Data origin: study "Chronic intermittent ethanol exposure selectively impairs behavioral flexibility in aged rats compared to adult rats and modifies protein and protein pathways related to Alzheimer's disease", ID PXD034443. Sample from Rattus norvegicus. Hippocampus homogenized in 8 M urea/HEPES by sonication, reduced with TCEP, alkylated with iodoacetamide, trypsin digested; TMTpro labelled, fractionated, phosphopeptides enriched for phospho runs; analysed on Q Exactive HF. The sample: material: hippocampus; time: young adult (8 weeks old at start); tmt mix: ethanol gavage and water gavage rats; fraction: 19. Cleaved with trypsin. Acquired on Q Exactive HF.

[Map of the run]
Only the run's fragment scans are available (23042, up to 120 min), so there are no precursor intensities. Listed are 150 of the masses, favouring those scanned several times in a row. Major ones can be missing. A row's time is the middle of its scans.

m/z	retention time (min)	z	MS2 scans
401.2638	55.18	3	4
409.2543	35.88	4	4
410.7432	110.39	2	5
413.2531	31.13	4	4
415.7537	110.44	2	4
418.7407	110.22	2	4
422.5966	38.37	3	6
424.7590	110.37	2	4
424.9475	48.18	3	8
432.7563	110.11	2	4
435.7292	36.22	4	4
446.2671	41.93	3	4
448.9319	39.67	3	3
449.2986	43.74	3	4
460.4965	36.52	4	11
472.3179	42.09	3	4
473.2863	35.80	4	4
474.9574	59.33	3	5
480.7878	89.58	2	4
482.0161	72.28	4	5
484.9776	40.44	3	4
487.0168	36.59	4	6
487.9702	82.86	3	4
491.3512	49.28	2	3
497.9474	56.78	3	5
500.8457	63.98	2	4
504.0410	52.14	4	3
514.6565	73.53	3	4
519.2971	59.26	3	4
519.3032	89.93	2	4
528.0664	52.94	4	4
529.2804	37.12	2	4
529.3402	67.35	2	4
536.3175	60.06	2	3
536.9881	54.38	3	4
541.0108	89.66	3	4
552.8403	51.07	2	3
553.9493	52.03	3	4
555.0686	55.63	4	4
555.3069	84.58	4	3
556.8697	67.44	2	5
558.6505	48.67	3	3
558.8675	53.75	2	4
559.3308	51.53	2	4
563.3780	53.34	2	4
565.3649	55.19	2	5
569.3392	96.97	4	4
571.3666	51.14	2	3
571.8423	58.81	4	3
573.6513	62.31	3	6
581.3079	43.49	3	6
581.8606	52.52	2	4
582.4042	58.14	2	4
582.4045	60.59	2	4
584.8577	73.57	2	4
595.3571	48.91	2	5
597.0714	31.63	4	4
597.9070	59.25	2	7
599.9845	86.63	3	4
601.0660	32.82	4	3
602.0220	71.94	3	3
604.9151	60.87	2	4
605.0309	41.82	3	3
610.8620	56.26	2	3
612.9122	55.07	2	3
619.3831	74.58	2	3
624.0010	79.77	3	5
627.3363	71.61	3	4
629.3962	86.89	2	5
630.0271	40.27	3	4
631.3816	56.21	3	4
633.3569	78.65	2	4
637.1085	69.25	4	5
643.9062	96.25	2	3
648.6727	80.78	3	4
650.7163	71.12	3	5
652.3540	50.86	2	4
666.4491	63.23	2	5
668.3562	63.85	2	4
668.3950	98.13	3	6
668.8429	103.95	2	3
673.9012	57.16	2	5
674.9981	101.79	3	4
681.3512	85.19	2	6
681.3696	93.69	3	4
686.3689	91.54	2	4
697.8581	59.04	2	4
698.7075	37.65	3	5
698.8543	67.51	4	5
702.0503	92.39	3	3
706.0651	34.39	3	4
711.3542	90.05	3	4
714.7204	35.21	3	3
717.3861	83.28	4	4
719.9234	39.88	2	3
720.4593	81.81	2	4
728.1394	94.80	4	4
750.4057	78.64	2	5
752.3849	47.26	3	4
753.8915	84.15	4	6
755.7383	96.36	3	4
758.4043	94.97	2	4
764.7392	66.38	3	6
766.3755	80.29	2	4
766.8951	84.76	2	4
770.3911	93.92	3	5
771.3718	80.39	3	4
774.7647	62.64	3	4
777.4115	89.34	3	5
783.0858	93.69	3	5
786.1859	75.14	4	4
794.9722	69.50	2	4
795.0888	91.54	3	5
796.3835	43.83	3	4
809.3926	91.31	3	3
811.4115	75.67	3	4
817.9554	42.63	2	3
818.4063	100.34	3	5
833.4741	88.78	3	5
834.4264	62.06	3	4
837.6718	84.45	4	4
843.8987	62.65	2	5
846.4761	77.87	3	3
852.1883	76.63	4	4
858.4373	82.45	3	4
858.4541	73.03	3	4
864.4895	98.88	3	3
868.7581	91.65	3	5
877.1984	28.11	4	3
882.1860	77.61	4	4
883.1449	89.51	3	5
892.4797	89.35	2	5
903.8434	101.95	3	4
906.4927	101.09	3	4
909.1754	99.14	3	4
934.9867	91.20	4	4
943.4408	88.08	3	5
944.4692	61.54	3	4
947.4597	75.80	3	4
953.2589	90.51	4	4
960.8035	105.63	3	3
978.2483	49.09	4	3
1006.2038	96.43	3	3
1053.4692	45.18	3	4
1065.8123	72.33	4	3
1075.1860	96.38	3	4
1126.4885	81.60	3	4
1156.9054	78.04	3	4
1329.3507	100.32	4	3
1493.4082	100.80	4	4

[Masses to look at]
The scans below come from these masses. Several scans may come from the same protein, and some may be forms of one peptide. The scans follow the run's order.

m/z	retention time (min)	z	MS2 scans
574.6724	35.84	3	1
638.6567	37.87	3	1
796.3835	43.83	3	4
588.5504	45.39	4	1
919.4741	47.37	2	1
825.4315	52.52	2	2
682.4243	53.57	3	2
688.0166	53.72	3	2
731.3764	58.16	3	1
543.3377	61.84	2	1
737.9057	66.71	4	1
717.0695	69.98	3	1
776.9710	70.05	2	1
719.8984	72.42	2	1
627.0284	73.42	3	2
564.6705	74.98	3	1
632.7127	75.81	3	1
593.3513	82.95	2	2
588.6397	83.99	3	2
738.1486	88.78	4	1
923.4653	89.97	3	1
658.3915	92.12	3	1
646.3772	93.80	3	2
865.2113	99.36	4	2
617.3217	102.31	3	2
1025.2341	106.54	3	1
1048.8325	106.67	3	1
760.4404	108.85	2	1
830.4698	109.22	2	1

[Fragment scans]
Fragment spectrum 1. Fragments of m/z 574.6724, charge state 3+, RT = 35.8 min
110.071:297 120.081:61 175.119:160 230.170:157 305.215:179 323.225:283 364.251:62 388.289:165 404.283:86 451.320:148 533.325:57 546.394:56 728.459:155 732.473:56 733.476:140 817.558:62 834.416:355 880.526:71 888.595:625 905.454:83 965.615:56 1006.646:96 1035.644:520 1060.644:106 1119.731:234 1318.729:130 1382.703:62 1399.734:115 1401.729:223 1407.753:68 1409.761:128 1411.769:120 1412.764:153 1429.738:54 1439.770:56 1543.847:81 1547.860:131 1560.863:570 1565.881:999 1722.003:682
Peptide: [TMTpro]-VEEGDAPIK[TMTpro]R
Chance of being right: 0.99
From: E3 ubiquitin-protein ligase RNF144A (RGD1561737_predicted, A6HAZ6)
Peak identities:
y1: 175.119
cleaved tag: 305.215
b1: 404.283
b2: 533.325
y4: 817.558
b5: 834.416
y5: 888.595
b6: 905.454
y7: 1060.644
y9: 1318.729
parent: 1722.003

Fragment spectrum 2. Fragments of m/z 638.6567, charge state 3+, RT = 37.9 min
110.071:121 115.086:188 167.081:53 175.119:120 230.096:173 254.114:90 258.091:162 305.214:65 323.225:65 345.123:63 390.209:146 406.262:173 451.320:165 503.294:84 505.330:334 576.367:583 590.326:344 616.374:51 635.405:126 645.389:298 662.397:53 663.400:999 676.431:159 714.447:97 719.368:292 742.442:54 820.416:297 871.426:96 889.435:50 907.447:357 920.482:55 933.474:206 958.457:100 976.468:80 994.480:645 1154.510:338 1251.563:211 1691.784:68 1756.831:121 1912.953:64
Peptide: [TMTpro]-TVASPC[Carbamidomethyl]SSTESLSQR
Chance of being right: 0.99
From: Zinc finger and BTB domain-containing protein 18 (Zbtb18, Q9JKY3)
Peak identities:
y1: 175.119
int. PC[Carbamidomethyl]-CO: 230.096
int. PC[Carbamidomethyl]: 258.091
cleaved tag: 305.214
int. SPC[Carbamidomethyl]: 345.123
y3: 390.209
b1: 406.262
y4: 503.294
b2: 505.330
b3: 576.367
y5: 590.326
a4: 635.405
b4-H2O: 645.389
b4: 663.400
y6: 719.368
b5-H2O: 742.442
y7: 820.416
y8-H2O: 889.435
y8: 907.447
b6: 920.482
y9-H2O: 976.468
y9: 994.480
y10: 1154.510
y11: 1251.563

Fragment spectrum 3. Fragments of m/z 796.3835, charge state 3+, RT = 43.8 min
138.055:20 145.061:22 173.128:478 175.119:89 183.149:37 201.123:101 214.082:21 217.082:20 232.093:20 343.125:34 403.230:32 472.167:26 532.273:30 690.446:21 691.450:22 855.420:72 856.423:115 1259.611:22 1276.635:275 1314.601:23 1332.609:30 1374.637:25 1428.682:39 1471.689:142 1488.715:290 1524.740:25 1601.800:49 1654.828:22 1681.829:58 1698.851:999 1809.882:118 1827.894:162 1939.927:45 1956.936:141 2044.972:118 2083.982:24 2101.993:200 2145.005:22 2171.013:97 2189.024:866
Peptide: none found

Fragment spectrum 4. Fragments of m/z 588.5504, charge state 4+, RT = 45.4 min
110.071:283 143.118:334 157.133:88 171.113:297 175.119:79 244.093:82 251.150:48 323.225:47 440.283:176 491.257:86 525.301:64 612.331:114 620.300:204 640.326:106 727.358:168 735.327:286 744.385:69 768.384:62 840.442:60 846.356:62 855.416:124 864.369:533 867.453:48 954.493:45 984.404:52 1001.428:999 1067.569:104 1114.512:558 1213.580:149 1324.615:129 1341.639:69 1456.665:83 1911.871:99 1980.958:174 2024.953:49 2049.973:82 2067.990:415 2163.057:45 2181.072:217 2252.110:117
Peptide: [TMTpro]-VALSGYDQVLHEDETTNR
Chance of being right: 0.99
From: Guanine nucleotide-binding protein G(o) subunit alpha (Gnao1, P59215)
Peak identities:
Imm-H: 110.071
y1: 175.119
int. DQ: 244.093
int. LH: 251.150
y4: 491.257
y5: 620.300
y6: 735.327
y7-H2O: 846.356
y7: 864.369
y8-NH3: 984.404
y8: 1001.428
y9: 1114.512
y10: 1213.580
y11-NH3: 1324.615
y11: 1341.639
y12: 1456.665

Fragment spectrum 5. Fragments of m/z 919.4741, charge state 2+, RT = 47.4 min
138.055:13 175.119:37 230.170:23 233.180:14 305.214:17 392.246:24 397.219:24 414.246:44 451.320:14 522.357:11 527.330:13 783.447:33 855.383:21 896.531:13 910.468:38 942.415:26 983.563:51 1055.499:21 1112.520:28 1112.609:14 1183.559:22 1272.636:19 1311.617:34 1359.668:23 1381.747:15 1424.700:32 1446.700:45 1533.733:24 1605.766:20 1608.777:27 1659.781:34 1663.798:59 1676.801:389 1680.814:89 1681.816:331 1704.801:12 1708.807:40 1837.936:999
Peptide: [TMTpro]-SSSC[Carbamidomethyl]ESLGAQLPAAR
Chance of being right: 0.99
From: Phosphatidylinositol-3,5-bisphosphate 3-phosphatase MTMR2 (Mtmr2, A6JN73)
Peak identities:
y1: 175.119
cleaved tag: 305.214
b1: 392.246
y4-NH3: 397.219
y4: 414.246
y5: 527.330
y8: 783.447
b5: 855.383
y9: 896.531
parent-H2O++: 910.468
b6: 942.415
y10: 983.563
b7: 1055.499
b8: 1112.520
y11: 1112.609
b9: 1183.559
y12: 1272.636
b10: 1311.617
y13: 1359.668
b11: 1424.700
y14: 1446.700
parent: 1837.936

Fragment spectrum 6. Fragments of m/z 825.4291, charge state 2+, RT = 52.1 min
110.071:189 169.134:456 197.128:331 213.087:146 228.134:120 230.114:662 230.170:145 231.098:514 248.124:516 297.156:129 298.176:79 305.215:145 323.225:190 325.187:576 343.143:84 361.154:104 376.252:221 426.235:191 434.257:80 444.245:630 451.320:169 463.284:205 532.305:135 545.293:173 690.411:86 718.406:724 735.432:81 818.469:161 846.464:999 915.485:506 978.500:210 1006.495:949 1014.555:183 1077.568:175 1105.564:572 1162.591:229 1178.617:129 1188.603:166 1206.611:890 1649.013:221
Peptide: [TMTpro]-ASSPAQC[Carbamidomethyl]VTPVQT
Chance of being right: 0.99
From: Phosphatidylinositol-3,5-bisphosphate 3-phosphatase MTMR2 (Mtmr2, A6JN73)
Peak identities:
int. PV-CO: 169.134
int. PV: 197.128
int. VQ: 228.134
y2-H2O: 230.114
y2-NH3: 231.098
y2: 248.124
int. PAQ: 297.156
int. VTP: 298.176
cleaved tag: 305.215
int. PVQ: 325.187
int. C[Carbamidomethyl]VT-H2O: 343.143
int. C[Carbamidomethyl]VT: 361.154
b1: 376.252
y4-H2O: 426.235
y4: 444.245
b2: 463.284
b3-H2O: 532.305
y5: 545.293
a5: 690.411
b5: 718.406
a6: 818.469
b6: 846.464
a7: 978.500
b7: 1006.495
a8: 1077.568
b8: 1105.564
a9: 1178.617
b9-H2O: 1188.603
b9: 1206.611

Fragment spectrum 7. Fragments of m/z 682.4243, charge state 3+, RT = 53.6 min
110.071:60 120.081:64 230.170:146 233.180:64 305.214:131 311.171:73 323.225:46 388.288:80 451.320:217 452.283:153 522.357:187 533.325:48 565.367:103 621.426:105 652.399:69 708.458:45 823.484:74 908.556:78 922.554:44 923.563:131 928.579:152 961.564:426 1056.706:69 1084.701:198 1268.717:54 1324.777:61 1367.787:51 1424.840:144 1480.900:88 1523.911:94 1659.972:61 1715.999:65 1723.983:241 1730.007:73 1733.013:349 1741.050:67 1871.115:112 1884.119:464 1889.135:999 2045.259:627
Peptide: [TMTpro]-FISK[TMTpro]PNEVAK[TMTpro]
Chance of being right: 0.99
From: Igh-6 protein (Igh-6, Q569B3)
Peak identities:
Imm-F: 120.081
cleaved tag: 305.214
y1: 451.320
b1: 452.283
y2: 522.357
b2: 565.367
y3: 621.426
b3: 652.399
y6: 961.564
a4: 1056.706
b4: 1084.701
b7: 1424.840
y8: 1480.900
b8: 1523.911
parent: 2045.259

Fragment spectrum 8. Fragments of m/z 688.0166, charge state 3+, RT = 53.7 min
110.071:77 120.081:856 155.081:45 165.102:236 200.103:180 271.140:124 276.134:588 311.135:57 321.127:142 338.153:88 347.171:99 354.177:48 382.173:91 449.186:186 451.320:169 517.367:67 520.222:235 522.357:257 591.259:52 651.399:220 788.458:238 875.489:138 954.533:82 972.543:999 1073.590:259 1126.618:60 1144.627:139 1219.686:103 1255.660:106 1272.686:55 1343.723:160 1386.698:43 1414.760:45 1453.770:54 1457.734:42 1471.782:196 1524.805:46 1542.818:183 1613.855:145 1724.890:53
Peptide: [Acetyl]-MFQAAGAAQATPSHEAK[TMTpro]
Chance of being right: 0.99
From: LIM domain-containing protein 2 (Limd2, Q4KM31)
Peak identities:
Imm-H: 110.071
Imm-F: 120.081
int. QA: 200.103
int. QAA: 271.140
int. FQ: 276.134
b2: 321.127
int. FQA: 347.171
b3: 449.186
y1: 451.320
b4: 520.222
y2: 522.357
b5: 591.259
y3: 651.399
y4: 788.458
y5: 875.489
y6-H2O: 954.533
y6: 972.543
y7: 1073.590
y8-H2O: 1126.618
y8: 1144.627
y9-NH3: 1255.660
y9: 1272.686
y10: 1343.723
y11: 1414.760
y12-H2O: 1453.770
y12: 1471.782
y13-H2O: 1524.805
y13: 1542.818
y14: 1613.855
y15-NH3: 1724.890

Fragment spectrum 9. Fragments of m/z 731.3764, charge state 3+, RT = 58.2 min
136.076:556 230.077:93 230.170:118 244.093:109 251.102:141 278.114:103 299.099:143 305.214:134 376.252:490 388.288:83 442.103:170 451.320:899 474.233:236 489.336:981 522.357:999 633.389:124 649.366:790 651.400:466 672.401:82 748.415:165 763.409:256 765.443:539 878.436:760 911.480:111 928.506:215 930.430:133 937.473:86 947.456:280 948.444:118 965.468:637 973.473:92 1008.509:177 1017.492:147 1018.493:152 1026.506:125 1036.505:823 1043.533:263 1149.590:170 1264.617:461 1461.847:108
Peptide: [TMTpro]-ALC[Carbamidomethyl]NDSALDYNEAK[TMTpro]
Chance of being right: 0.99
From: Sarcoplasmic/endoplasmic reticulum calcium ATPase 2 (Atp2a2, P11507) (or a close relative)
Peak identities:
Imm-Y: 136.076
int. ND: 230.077
int. NE: 244.093
int. YN: 278.114
cleaved tag: 305.214
b1: 376.252
y1: 451.320
b2: 489.336
y2: 522.357
y3-H2O: 633.389
b3: 649.366
y3: 651.400
y4-NH3: 748.415
b4: 763.409
y4: 765.443
b5: 878.436
y5-NH3: 911.480
y5: 928.506
a6: 937.473
b6-H2O: 947.456
b6-NH3: 948.444
b6: 965.468
a7: 1008.509
b7-H2O: 1018.493
y6-NH3: 1026.506
b7: 1036.505
y6: 1043.533
b8: 1149.590
b9: 1264.617

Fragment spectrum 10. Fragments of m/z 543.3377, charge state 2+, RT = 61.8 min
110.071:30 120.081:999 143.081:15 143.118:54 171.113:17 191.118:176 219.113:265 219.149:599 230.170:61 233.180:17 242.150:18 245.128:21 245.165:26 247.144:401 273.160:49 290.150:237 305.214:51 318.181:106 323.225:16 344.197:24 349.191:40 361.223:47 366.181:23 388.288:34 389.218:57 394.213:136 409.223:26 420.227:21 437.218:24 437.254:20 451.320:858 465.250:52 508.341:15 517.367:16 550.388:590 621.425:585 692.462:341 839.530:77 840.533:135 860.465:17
Peptide: FVFAAVK[TMTpro]
Chance of being right: 0.98
From: Guanine nucleotide-binding protein G(q) subunit alpha (Gnaq, P82471) (or a close relative)
Peak identities:
Imm-F: 120.081
int. AA: 143.081
int. AV-CO: 143.118
int. AV: 171.113
int. FA-CO: 191.118
int. FA: 219.113
a2: 219.149
int. AAV: 242.150
b2: 247.144
int. FAA: 290.150
cleaved tag: 305.214
int. VFA: 318.181
int. VFAA: 389.218
b3: 394.213
a4: 437.254
y1: 451.320
b4: 465.250
y2: 550.388
y3: 621.425
y4: 692.462
y5: 839.530

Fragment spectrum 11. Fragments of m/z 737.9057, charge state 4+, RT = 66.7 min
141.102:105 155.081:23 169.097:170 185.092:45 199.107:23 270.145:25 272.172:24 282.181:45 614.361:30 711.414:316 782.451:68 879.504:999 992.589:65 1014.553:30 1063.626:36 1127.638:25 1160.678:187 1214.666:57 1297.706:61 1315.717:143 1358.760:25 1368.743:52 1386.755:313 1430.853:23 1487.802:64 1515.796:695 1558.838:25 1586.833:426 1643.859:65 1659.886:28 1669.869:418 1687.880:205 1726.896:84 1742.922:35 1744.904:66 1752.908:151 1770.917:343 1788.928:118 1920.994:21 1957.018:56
Peptide: [TMTpro]-ERPPTELSTAEATTPALPAPTLQPR
Chance of being right: 0.99
From: Muscarinic acetylcholine receptor M4 (Chrm4, P08485)
Peak identities:
int. PA-CO: 141.102
int. PA: 169.097
int. PT: 199.107
int. TPA: 270.145
y2: 272.172
int. PAL: 282.181
y5: 614.361
y6: 711.414
y7: 782.451
y8: 879.504
y9: 992.589
b6: 1014.553
y10: 1063.626
b7: 1127.638
y11: 1160.678
b8: 1214.666
b9-H2O: 1297.706
b9: 1315.717
a10: 1358.760
b10-H2O: 1368.743
b10: 1386.755
a11: 1487.802
b11: 1515.796
a12: 1558.838
b12: 1586.833
a13: 1659.886
b13-H2O: 1669.869
b13: 1687.880
b14-H2O: 1770.917
b14: 1788.928
b16: 1957.018

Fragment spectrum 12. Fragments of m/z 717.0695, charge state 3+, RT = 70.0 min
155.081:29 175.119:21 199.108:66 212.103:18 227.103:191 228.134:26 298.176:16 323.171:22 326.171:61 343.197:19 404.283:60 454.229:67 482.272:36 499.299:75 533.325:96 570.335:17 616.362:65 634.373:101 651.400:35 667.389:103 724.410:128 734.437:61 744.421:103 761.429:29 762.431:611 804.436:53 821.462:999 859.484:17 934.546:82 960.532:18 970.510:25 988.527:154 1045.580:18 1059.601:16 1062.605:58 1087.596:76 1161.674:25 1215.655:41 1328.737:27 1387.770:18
Peptide: [TMTpro]-VETQPEVQLPGPAPNIR
Chance of being right: 0.99
From: Neogenin (Neo1, P97603)
Peak identities:
int. PG: 155.081
y1: 175.119
int. PE-CO: 199.108
int. PN: 212.103
int. PE: 227.103
int. VQ: 228.134
int. PGPA: 323.171
int. PEV: 326.171
b1: 404.283
int. QPEV: 454.229
y4-NH3: 482.272
y4: 499.299
b2: 533.325
y5: 570.335
b3-H2O: 616.362
b3: 634.373
y6: 667.389
y7: 724.410
a4: 734.437
b4-H2O: 744.421
b4: 762.431
y8-NH3: 804.436
y8: 821.462
b5: 859.484
y9: 934.546
a6: 960.532
b6-H2O: 970.510
b6: 988.527
y10-NH3: 1045.580
a7: 1059.601
y10: 1062.605
b7: 1087.596
y11: 1161.674
b8: 1215.655
b9: 1328.737
y13: 1387.770

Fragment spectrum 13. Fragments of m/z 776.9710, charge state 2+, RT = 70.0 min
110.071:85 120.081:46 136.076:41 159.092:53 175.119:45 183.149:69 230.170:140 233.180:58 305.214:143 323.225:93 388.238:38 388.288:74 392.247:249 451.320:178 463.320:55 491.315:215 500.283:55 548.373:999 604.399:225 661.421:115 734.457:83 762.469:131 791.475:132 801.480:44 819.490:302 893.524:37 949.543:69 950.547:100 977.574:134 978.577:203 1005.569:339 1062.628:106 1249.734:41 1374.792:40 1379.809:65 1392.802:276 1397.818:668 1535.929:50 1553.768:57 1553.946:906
Peptide: [TMTpro]-SVLGTGWPK[TMTpro]
Chance of being right: 0.99
From: HECT domain E3 ubiquitin protein ligase 4 (Hectd4, A0A8I5ZZM0)
Peak identities:
Imm-W: 159.092
cleaved tag: 305.214
b1: 392.247
y1: 451.320
a2: 463.320
b2: 491.315
y2: 548.373
b3: 604.399
b4: 661.421
y3: 734.457
b5: 762.469
y4: 791.475
b6-H2O: 801.480
b6: 819.490
y6: 949.543
a7: 977.574
b7: 1005.569
y7: 1062.628

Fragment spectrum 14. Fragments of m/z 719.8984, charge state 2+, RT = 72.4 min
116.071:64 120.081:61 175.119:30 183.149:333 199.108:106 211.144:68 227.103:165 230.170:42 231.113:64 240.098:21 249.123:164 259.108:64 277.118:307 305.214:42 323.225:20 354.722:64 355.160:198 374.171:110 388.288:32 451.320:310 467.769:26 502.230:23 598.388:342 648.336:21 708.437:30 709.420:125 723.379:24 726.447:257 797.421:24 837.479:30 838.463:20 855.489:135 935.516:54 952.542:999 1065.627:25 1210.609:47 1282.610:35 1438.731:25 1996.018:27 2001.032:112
Peptide: EFPIPEQFK[TMTpro]
Chance of being right: 0.99
From: Adenylyl cyclase-associated protein 2 (Cap2, P52481)
Peak identities:
Imm-F: 120.081
int. PI-CO: 183.149
int. PE-CO: 199.108
int. PI: 211.144
int. PE: 227.103
a2: 249.123
b2-H2O: 259.108
b2: 277.118
cleaved tag: 305.214
int. PEQ: 355.160
b3: 374.171
y1: 451.320
y5-H2O++: 467.769
int. PEQF: 502.230
y2: 598.388
y3-H2O: 708.437
y3-NH3: 709.420
y3: 726.447
y4-H2O: 837.479
y4-NH3: 838.463
y4: 855.489
y5-NH3: 935.516
y5: 952.542
y6: 1065.627

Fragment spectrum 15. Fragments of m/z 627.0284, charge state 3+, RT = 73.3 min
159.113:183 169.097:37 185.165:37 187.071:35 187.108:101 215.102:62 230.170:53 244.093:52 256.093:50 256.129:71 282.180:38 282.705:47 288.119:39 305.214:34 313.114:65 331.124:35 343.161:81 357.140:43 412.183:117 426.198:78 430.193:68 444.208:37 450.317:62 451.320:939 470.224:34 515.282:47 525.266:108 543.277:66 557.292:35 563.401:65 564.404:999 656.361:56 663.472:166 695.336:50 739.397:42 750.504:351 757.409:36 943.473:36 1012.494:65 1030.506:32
Peptide: VDQSILTGESVSVIK[TMTpro]
Chance of being right: 0.99
From: Sarcoplasmic/endoplasmic reticulum calcium ATPase 2 (Atp2a2, P11507) (or a close relative)
Peak identities:
int. GE: 187.071
a2: 187.108
b2: 215.102
int. DQ: 244.093
y2++: 282.705
int. TGE: 288.119
cleaved tag: 305.214
int. DQS-H2O: 313.114
int. DQS: 331.124
b3: 343.161
b4-H2O: 412.183
b4: 430.193
int. DQSI: 444.208
y1: 451.320
a5: 515.282
b5-H2O: 525.266
b5: 543.277
y2: 564.404
b6: 656.361
y3: 663.472
b7-H2O: 739.397
y4: 750.504
b7: 757.409
b9: 943.473
b10-H2O: 1012.494
b10: 1030.506

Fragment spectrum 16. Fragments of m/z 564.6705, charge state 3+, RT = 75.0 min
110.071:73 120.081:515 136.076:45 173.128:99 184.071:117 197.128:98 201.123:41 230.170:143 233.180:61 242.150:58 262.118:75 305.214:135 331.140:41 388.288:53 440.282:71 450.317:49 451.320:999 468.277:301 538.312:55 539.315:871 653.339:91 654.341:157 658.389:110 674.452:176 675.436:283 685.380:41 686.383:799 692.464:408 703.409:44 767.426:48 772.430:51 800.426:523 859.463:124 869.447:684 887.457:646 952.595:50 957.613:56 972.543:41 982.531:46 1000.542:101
Peptide: [TMTpro]-YAFNSLQLK[TMTpro]
Chance of being right: 0.99
From: Inositol polyphosphate-4-phosphatase type I A (Inpp4a, Q62784)
Peak identities:
Imm-F: 120.081
Imm-Y: 136.076
int. SL-CO: 173.128
int. SL: 201.123
int. LQ: 242.150
int. FN: 262.118
cleaved tag: 305.214
a1: 440.282
y1: 451.320
b1: 468.277
b2: 539.315
a3: 658.389
y3-H2O: 674.452
y3-NH3: 675.436
b3: 686.383
y3: 692.464
a4: 772.430
b4: 800.426
a5: 859.463
b5-H2O: 869.447
b5: 887.457
a6: 972.543
b6-H2O: 982.531
b6: 1000.542

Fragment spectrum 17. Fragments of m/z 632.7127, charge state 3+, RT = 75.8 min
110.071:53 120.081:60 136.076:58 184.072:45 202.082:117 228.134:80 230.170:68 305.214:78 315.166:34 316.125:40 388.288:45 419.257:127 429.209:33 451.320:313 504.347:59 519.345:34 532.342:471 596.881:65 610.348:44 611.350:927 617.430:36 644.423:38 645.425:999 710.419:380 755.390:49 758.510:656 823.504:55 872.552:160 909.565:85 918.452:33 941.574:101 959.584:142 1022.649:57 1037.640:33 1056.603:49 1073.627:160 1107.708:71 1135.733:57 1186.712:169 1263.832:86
Peptide: [TMTpro]-NILINSNLVC[Carbamidomethyl]K[TMTpro]
Chance of being right: 0.99
From: Isoform 3 of Ephrin type-A receptor 5 (Epha5, P54757-3) (or a close relative)
Peak identities:
int. NS-H2O: 184.072
int. NS: 202.082
int. IN: 228.134
cleaved tag: 305.214
int. INS: 315.166
int. NSN: 316.125
b1: 419.257
int. INSN: 429.209
y1: 451.320
a2: 504.347
b2: 532.342
y2: 611.350
a3: 617.430
b3: 645.425
y3: 710.419
b4: 758.510
y4: 823.504
b5: 872.552
b6-H2O: 941.574
b6: 959.584
b7-NH3: 1056.603
b7: 1073.627
b8: 1186.712

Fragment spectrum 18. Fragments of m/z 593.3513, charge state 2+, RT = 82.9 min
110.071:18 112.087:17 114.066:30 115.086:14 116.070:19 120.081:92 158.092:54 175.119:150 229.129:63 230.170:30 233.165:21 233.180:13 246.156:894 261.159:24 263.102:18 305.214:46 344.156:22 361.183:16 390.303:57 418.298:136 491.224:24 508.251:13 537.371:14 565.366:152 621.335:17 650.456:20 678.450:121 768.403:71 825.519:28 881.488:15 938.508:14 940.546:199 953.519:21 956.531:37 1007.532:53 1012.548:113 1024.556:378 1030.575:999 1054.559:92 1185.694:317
Peptide: [TMTpro]-IFIFDAR
Chance of being right: 0.99
From: Phosphatidylinositol-3,5-bisphosphate 3-phosphatase MTMR2 (Mtmr2, A6JN73)
Peak identities:
Imm-R-NH3: 112.087
Imm-F: 120.081
y1-NH3: 158.092
y1: 175.119
y2-NH3: 229.129
int. FI-CO: 233.165
y2: 246.156
int. FI: 261.159
int. FD: 263.102
cleaved tag: 305.214
y3-NH3: 344.156
y3: 361.183
a1: 390.303
b1: 418.298
y4-NH3: 491.224
y4: 508.251
a2: 537.371
b2: 565.366
y5: 621.335
a3: 650.456
b3: 678.450
y6: 768.403
b4: 825.519
b5: 940.546
parent: 1185.694

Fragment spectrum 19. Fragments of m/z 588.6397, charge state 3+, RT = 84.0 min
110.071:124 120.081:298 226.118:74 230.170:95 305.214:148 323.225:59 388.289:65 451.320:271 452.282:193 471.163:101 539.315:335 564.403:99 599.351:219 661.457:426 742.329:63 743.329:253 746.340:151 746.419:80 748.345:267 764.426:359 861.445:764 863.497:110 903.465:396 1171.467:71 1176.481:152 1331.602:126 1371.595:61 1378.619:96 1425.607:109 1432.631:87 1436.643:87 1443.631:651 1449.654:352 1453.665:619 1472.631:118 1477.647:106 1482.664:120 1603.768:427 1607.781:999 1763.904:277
Peptide: no confident match

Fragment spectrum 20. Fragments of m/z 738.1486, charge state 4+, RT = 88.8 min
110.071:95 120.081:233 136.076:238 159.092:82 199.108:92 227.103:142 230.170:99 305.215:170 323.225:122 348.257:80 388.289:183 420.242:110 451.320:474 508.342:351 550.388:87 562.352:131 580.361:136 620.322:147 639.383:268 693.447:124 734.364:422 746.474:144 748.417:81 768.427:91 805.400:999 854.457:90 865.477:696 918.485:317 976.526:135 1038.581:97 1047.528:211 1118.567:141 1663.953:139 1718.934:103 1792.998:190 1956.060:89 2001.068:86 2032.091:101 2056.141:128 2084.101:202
Peptide: [TMTpro]-N[Deamidated]AENAIEALK[TMTpro]EYEPEMGK[TMTpro]
Chance of being right: 0.99
From: Sarcoplasmic/endoplasmic reticulum calcium ATPase 2 (Atp2a2, P11507) (or a close relative)
Peak identities:
Imm-Y: 136.076
int. EP-CO: 199.108
int. EP: 227.103
cleaved tag: 305.215
b1: 420.242
y1: 451.320
y2: 508.342
int. K[TMTpro]E: 562.352
b3: 620.322
y3: 639.383
b4: 734.364
int. EALK[TMTpro]: 746.474
y4: 768.427
b5: 805.400
int. K[TMTpro]EYE: 854.457
y5: 865.477
b6: 918.485
b7: 1047.528
b8: 1118.567
b10: 1663.953
y9: 1718.934
b11: 1792.998
b12: 1956.060
y12: 2032.091

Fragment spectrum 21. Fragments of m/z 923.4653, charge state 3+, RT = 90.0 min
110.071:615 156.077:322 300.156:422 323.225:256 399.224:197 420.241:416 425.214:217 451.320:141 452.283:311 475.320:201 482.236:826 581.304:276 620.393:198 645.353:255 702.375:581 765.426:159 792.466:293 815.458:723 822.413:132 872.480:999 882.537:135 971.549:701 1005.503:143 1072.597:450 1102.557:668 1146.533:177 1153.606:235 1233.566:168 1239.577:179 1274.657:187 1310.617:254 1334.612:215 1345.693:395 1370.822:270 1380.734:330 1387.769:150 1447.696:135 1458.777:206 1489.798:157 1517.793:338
Peptide: [TMTpro]-DPQGLGVTSDAIADAC[Carbamidomethyl]QALVGPTAH
Chance of being right: 0.99
From: HECT domain E3 ubiquitin protein ligase 4 (Hectd4, A0A8I5ZZM0)
Peak identities:
Imm-H: 110.071
y1: 156.077
int. DAI: 300.156
b1: 420.241
y4: 425.214
y5: 482.236
y6: 581.304
b3: 645.353
b4: 702.375
y8: 765.426
b5: 815.458
b6: 872.480
b7: 971.549
b8: 1072.597
y12: 1239.577
b10: 1274.657
y13: 1310.617
b11: 1345.693
b12: 1458.777

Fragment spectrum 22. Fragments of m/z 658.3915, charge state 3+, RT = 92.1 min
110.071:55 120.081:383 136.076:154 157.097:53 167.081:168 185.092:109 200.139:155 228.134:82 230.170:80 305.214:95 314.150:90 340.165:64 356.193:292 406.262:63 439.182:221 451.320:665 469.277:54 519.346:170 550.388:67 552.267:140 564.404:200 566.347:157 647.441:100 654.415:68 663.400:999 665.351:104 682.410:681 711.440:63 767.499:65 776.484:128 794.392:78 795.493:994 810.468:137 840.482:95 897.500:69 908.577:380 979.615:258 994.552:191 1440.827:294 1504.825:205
Peptide: [TMTpro]-TLYLLAPSFPDK[TMTpro]
Chance of being right: 0.99
From: Citron rho-interacting kinase (Cit, E9PSL7)
Peak identities:
Imm-F: 120.081
Imm-Y: 136.076
int. PS-CO: 157.097
int. PS-H2O: 167.081
int. PS: 185.092
cleaved tag: 305.214
b1: 406.262
y1: 451.320
b2: 519.346
y2: 566.347
a3: 654.415
y3: 663.400
b3: 682.410
a4: 767.499
b4: 795.493
y4: 810.468
y5: 897.500
b5: 908.577
b6: 979.615
y6: 994.552
b11-H2O: 1504.825

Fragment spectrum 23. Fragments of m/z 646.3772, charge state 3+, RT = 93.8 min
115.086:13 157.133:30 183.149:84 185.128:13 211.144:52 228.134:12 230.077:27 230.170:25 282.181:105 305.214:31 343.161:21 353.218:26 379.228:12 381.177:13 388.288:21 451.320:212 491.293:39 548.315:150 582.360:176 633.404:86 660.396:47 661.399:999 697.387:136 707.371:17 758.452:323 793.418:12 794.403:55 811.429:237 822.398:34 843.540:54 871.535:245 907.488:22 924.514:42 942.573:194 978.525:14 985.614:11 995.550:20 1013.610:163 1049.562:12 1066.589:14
Peptide: [TMTpro]-WGLPIAAINDMK[TMTpro]
Chance of being right: 0.99
From: Mitochondrial pyruvate carrier 1 (Mpc1, P63031)
Peak identities:
int. IA-CO: 157.133
int. LP-CO: 183.149
int. IA: 185.128
int. LP: 211.144
int. IN: 228.134
int. ND: 230.077
int. PIA: 282.181
cleaved tag: 305.214
int. IND: 343.161
int. PIAA: 353.218
y1: 451.320
b1: 491.293
b2: 548.315
y2: 582.360
a3: 633.404
b3: 661.399
y3: 697.387
b4: 758.452
y4-H2O: 793.418
y4-NH3: 794.403
y4: 811.429
a5: 843.540
b5: 871.535
y5-NH3: 907.488
y5: 924.514
b6: 942.573
y6-NH3: 978.525
a7: 985.614
y6: 995.550
b7: 1013.610
y7-NH3: 1049.562
y7: 1066.589

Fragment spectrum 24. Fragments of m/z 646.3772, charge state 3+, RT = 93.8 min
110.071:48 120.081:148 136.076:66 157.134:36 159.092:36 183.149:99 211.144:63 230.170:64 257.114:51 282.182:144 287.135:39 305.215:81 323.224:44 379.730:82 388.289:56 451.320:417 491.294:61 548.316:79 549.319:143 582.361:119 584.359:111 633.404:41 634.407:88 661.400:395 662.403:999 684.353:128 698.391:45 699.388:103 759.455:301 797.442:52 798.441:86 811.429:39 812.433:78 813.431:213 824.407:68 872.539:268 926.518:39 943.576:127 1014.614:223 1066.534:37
The same precursor as scan 23 and at about the same time. Recurring here: that scan's b1, b2, b3, y1, y2 and y4.
Peptide: [TMTpro]-WGLPIAAINDMK[TMTpro]
Chance of being right: 0.99
From: Mitochondrial pyruvate carrier 1 (Mpc1, P63031)
Peak identities:
Imm-W: 159.092
int. PIA: 282.182
cleaved tag: 305.215
y1: 451.320
b1: 491.294
b2: 548.316
y2: 582.361
a3: 633.404
b3: 661.400
y4: 811.429

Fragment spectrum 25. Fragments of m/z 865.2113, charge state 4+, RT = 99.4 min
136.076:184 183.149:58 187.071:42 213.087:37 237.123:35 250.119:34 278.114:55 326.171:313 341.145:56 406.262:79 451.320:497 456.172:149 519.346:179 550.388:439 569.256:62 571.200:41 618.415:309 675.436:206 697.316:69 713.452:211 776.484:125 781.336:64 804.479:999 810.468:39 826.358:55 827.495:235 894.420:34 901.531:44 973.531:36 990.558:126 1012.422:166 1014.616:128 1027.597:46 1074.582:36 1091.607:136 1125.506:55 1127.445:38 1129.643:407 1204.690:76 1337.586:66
Peptide: [TMTpro]-TLVGEPLDPDQDLQEADILTYNYVK[TMTpro]
Chance of being right: 0.99
From: HECT domain E3 ubiquitin protein ligase 4 (Hectd4, A0A8I5ZZM0)
Peak identities:
Imm-Y: 136.076
int. GE: 187.071
int. DP: 213.087
int. YN-CO: 250.119
int. YN: 278.114
int. PLD: 326.171
int. PDQ: 341.145
b1: 406.262
y1: 451.320
int. DPDQ: 456.172
b2: 519.346
y2: 550.388
int. PDQDL: 569.256
b3: 618.415
b4: 675.436
int. PDQDLQ: 697.316
y3: 713.452
a5: 776.484
b5: 804.479
y4-NH3: 810.468
y4: 827.495
b6: 901.531
y5-NH3: 973.531
y5: 990.558
b7: 1014.616
y6-NH3: 1074.582
y6: 1091.607
b8: 1129.643
y7: 1204.690

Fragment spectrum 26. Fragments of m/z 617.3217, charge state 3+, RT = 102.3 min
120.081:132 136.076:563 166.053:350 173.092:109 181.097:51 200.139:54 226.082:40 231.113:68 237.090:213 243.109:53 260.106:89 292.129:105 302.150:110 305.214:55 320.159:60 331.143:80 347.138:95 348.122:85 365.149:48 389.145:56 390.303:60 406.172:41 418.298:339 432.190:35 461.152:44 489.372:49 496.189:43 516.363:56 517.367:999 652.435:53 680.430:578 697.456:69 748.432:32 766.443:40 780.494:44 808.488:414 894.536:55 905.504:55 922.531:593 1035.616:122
Peptide: [TMTpro]-LVYQNIFTAMQAM[Oxidation]
Chance of being right: 0.99
From: Guanine nucleotide-binding protein G(q) subunit alpha (Gnaq, P82471)
Peak identities:
Imm-F: 120.081
Imm-Y: 136.076
y1: 166.053
y2-CH4SO: 173.092
y2: 237.090
int. QN: 243.109
int. MQ: 260.106
int. YQ: 292.129
int. FTA-H2O: 302.150
cleaved tag: 305.214
int. FTA: 320.159
int. AMQ: 331.143
y3-H2O: 347.138
y3-NH3: 348.122
y3: 365.149
a1: 390.303
int. YQN: 406.172
b1: 418.298
y4-CH4SO: 432.190
a2: 489.372
y4: 496.189
b2: 517.367
a3: 652.435
b3: 680.430
a4: 780.494
b4: 808.488
a5: 894.536
b5-NH3: 905.504
b5: 922.531
b6: 1035.616

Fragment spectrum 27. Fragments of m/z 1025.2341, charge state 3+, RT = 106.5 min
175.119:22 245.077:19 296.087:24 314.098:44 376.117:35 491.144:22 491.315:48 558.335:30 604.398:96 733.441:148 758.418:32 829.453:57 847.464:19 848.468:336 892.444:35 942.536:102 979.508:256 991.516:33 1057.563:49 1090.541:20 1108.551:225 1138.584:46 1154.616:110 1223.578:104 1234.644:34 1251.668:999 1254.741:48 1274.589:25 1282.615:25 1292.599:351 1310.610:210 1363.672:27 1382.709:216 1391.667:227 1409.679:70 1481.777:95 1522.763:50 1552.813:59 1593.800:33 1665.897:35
Peptide: [TMTpro]-WDSAQVFPLEQLTPLLATSLPLSSR
Chance of being right: 0.55
From: RBR-type E3 ubiquitin transferase (Rnf31, E9PU29), if the peptide is right
Peak identities:
y1: 175.119
b5: 892.444
b6: 991.516
b7: 1138.584
y12: 1254.741
Looks chimeric with: [TMTpro]-SVLEDMEDSVLAVMPPDIAAEAQALR/3 at m/z 1025.53, with b2 491.315, y5 558.335, b3 604.398, b4 733.441, y7 758.418, y8 829.453, b5 848.468, y9 942.536, b6 979.508, y10 1057.563, b7 1108.551, y11 1154.616, b8 1223.578, y12 1251.668, b9 1310.610, y13 1382.709, b10 1409.679, y14 1481.777, b11 1522.763, y15 1552.813, b12 1593.800, y16 1665.897

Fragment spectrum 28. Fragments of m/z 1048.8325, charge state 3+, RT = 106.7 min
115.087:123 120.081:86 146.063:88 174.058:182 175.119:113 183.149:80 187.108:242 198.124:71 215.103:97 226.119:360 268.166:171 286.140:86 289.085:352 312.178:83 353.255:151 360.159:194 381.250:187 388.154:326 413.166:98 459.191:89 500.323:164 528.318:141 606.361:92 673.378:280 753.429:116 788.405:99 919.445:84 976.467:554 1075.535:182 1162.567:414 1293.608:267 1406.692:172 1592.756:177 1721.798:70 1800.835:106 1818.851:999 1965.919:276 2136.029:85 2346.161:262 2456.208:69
Peptide: [Acetyl]-MDVADPQPLGLFPEGELMSVGMDTFIHR
Chance of being right: 0.99
From: Serine/threonine-protein kinase STK11 (Stk11, D4AE59)
Peak identities:
Imm-F: 120.081
a1: 146.063
b1: 174.058
y1: 175.119
int. SV: 187.108
int. PQ-CO: 198.124
int. DV: 215.103
int. PQ: 226.119
int. PLG: 268.166
int. DVA: 286.140
b2: 289.085
y2: 312.178
a3: 360.159
int. PLGL: 381.250
b3: 388.154
int. PEGE: 413.166
b4: 459.191
int. PLGLF: 528.318
int. PQPLGL: 606.361
y5: 673.378
y6: 788.405
y7: 919.445
y8: 976.467
y9: 1075.535
y10: 1162.567
y11: 1293.608
y12: 1406.692
y14: 1592.756
y15: 1721.798
y16-H2O: 1800.835
y16: 1818.851
y17: 1965.919
y19: 2136.029
y21: 2346.161
y22-H2O: 2456.208

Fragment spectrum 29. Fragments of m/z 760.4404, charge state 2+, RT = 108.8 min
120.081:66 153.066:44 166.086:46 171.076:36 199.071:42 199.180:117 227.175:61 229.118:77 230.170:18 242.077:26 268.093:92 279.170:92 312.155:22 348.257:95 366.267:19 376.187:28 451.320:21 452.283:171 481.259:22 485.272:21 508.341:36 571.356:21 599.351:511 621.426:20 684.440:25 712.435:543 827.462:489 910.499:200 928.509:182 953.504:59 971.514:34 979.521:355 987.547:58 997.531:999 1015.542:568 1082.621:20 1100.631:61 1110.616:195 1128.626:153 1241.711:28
Peptide: [TMTpro]-FFIDTSIILF
Chance of being right: 0.99
From: Guanine nucleotide-binding protein G(o) subunit alpha (Gnao1, P59215)
Peak identities:
Imm-F: 120.081
y1: 166.086
int. II-CO: 199.180
int. II: 227.175
int. ID: 229.118
y2: 279.170
int. FID: 376.187
b1: 452.283
a2: 571.356
b2: 599.351
a3: 684.440
b3: 712.435
b4: 827.462
b5-H2O: 910.499
b5: 928.509
a6: 987.547
b6-H2O: 997.531
b6: 1015.542
a7: 1100.631
b7-H2O: 1110.616
b7: 1128.626
b8: 1241.711

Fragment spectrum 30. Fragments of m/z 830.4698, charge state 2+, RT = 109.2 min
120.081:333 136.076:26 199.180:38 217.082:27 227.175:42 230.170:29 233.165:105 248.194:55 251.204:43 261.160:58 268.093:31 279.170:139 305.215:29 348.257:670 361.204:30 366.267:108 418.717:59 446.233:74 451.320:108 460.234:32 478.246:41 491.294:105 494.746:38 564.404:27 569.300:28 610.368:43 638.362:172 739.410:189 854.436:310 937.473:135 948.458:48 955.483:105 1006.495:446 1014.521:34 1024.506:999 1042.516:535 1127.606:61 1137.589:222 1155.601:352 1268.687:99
Peptide: [TMTpro]-WFTDTSIILFL
Chance of being right: 0.99
From: a variant or close relative of Guanine nucleotide-binding protein G(o) subunit alpha (Gnao1, P59215)
Peak identities:
Imm-F: 120.081
int. II-CO: 199.180
int. TD: 217.082
int. II: 227.175
y2-H2O: 261.160
y2: 279.170
cleaved tag: 305.215
b1: 491.294
a2: 610.368
b2: 638.362
b3: 739.410
b4: 854.436
b5-H2O: 937.473
b5: 955.483
a6: 1014.521
b6-H2O: 1024.506
b6: 1042.516
a7: 1127.606
b7-H2O: 1137.589
b7: 1155.601
b8: 1268.687

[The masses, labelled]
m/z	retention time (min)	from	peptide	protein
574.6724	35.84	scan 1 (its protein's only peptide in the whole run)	[TMTpro]-VEEGDAPIK[TMTpro]R	E3 ubiquitin-protein ligase RNF144A (A6HAZ6) (rests on one peptide)
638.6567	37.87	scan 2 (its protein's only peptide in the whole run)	[TMTpro]-TVASPC[Carbamidomethyl]SSTESLSQR	Zbtb18 (rests on one peptide)
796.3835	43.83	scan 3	unlabelled	-
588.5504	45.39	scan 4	[TMTpro]-VALSGYDQVLHEDETTNR	Gnao1
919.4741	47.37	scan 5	[TMTpro]-SSSC[Carbamidomethyl]ESLGAQLPAAR	Mtmr2
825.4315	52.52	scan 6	[TMTpro]-ASSPAQC[Carbamidomethyl]VTPVQT	Mtmr2
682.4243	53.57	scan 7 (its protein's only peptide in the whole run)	[TMTpro]-FISK[TMTpro]PNEVAK[TMTpro]	Igh-6 (rests on one peptide)
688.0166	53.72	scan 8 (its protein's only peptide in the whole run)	[Acetyl]-MFQAAGAAQATPSHEAK[TMTpro]	Limd2 (rests on one peptide)
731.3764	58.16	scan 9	[TMTpro]-ALC[Carbamidomethyl]NDSALDYNEAK[TMTpro]	Atp2a2 (or a close relative)
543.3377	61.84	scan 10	FVFAAVK[TMTpro]	Gnaq (or a close relative)
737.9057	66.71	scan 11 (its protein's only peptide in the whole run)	[TMTpro]-ERPPTELSTAEATTPALPAPTLQPR	Chrm4 (rests on one peptide)
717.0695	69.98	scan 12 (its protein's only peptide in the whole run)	[TMTpro]-VETQPEVQLPGPAPNIR	Neo1 (rests on one peptide)
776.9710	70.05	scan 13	[TMTpro]-SVLGTGWPK[TMTpro]	Hectd4
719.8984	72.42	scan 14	EFPIPEQFK[TMTpro]	Cap2
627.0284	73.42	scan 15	VDQSILTGESVSVIK[TMTpro]	Atp2a2 (or a close relative)
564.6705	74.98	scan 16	[TMTpro]-YAFNSLQLK[TMTpro]	Inpp4a
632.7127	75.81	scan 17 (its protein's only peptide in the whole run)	[TMTpro]-NILINSNLVC[Carbamidomethyl]K[TMTpro]	Epha5 (or a close relative) (rests on one peptide)
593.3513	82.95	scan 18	[TMTpro]-IFIFDAR	Mtmr2
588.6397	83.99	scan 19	unlabelled	-
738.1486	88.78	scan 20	[TMTpro]-N[Deamidated]AENAIEALK[TMTpro]EYEPEMGK[TMTpro]	Atp2a2 (or a close relative)
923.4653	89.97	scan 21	[TMTpro]-DPQGLGVTSDAIADAC[Carbamidomethyl]QALVGPTAH	Hectd4
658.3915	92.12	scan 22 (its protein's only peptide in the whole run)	[TMTpro]-TLYLLAPSFPDK[TMTpro]	Cit (rests on one peptide)
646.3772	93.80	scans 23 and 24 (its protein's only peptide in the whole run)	[TMTpro]-WGLPIAAINDMK[TMTpro]	Mpc1 (rests on one peptide)
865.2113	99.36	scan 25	[TMTpro]-TLVGEPLDPDQDLQEADILTYNYVK[TMTpro]	Hectd4
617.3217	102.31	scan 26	[TMTpro]-LVYQNIFTAMQAM[Oxidation]	Gnaq
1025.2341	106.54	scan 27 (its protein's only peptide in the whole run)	[TMTpro]-WDSAQVFPLEQLTPLLATSLPLSSR (uncertain)	Rnf31, if the peptide is right (rests on one peptide)
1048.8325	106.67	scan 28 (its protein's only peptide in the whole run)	[Acetyl]-MDVADPQPLGLFPEGELMSVGMDTFIHR	Stk11 (rests on one peptide)
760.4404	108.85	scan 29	[TMTpro]-FFIDTSIILF	Gnao1
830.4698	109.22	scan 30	[TMTpro]-WFTDTSIILFL	a variant or close relative of Gnao1

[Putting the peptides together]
- Scans 4, 29 and 30: 3 peptides of Guanine nucleotide-binding protein G(o) subunit alpha (Gnao1, P59215) or of its close relatives.
- Scans 5, 6 and 18: 3 peptides of Phosphatidylinositol-3,5-bisphosphate 3-phosphatase MTMR2 (Mtmr2, A6JN73). These scans cover residues 4-18, 316-322 and 629-641 of its 643 residues.
- Scans 9, 15 and 20: 3 peptides of Sarcoplasmic/endoplasmic reticulum calcium ATPase 2 (Atp2a2, P11507). These scans cover residues 111-128, 175-189 and 418-431 of its 1043 residues. Each could also come from a close relative.
- Scans 10 and 26: 2 peptides of Guanine nucleotide-binding protein G(q) subunit alpha (Gnaq, P82471). These scans cover residues 78-90 and 339-345 of its 359 residues. 1 of the peptides could also come from a close relative.
- Scans 13, 21 and 25: 3 peptides of HECT domain E3 ubiquitin protein ligase 4 (Hectd4, A0A8I5ZZM0). These scans cover residues 1221-1229, 3460-3484 and 4239-4263 of its 4506 residues.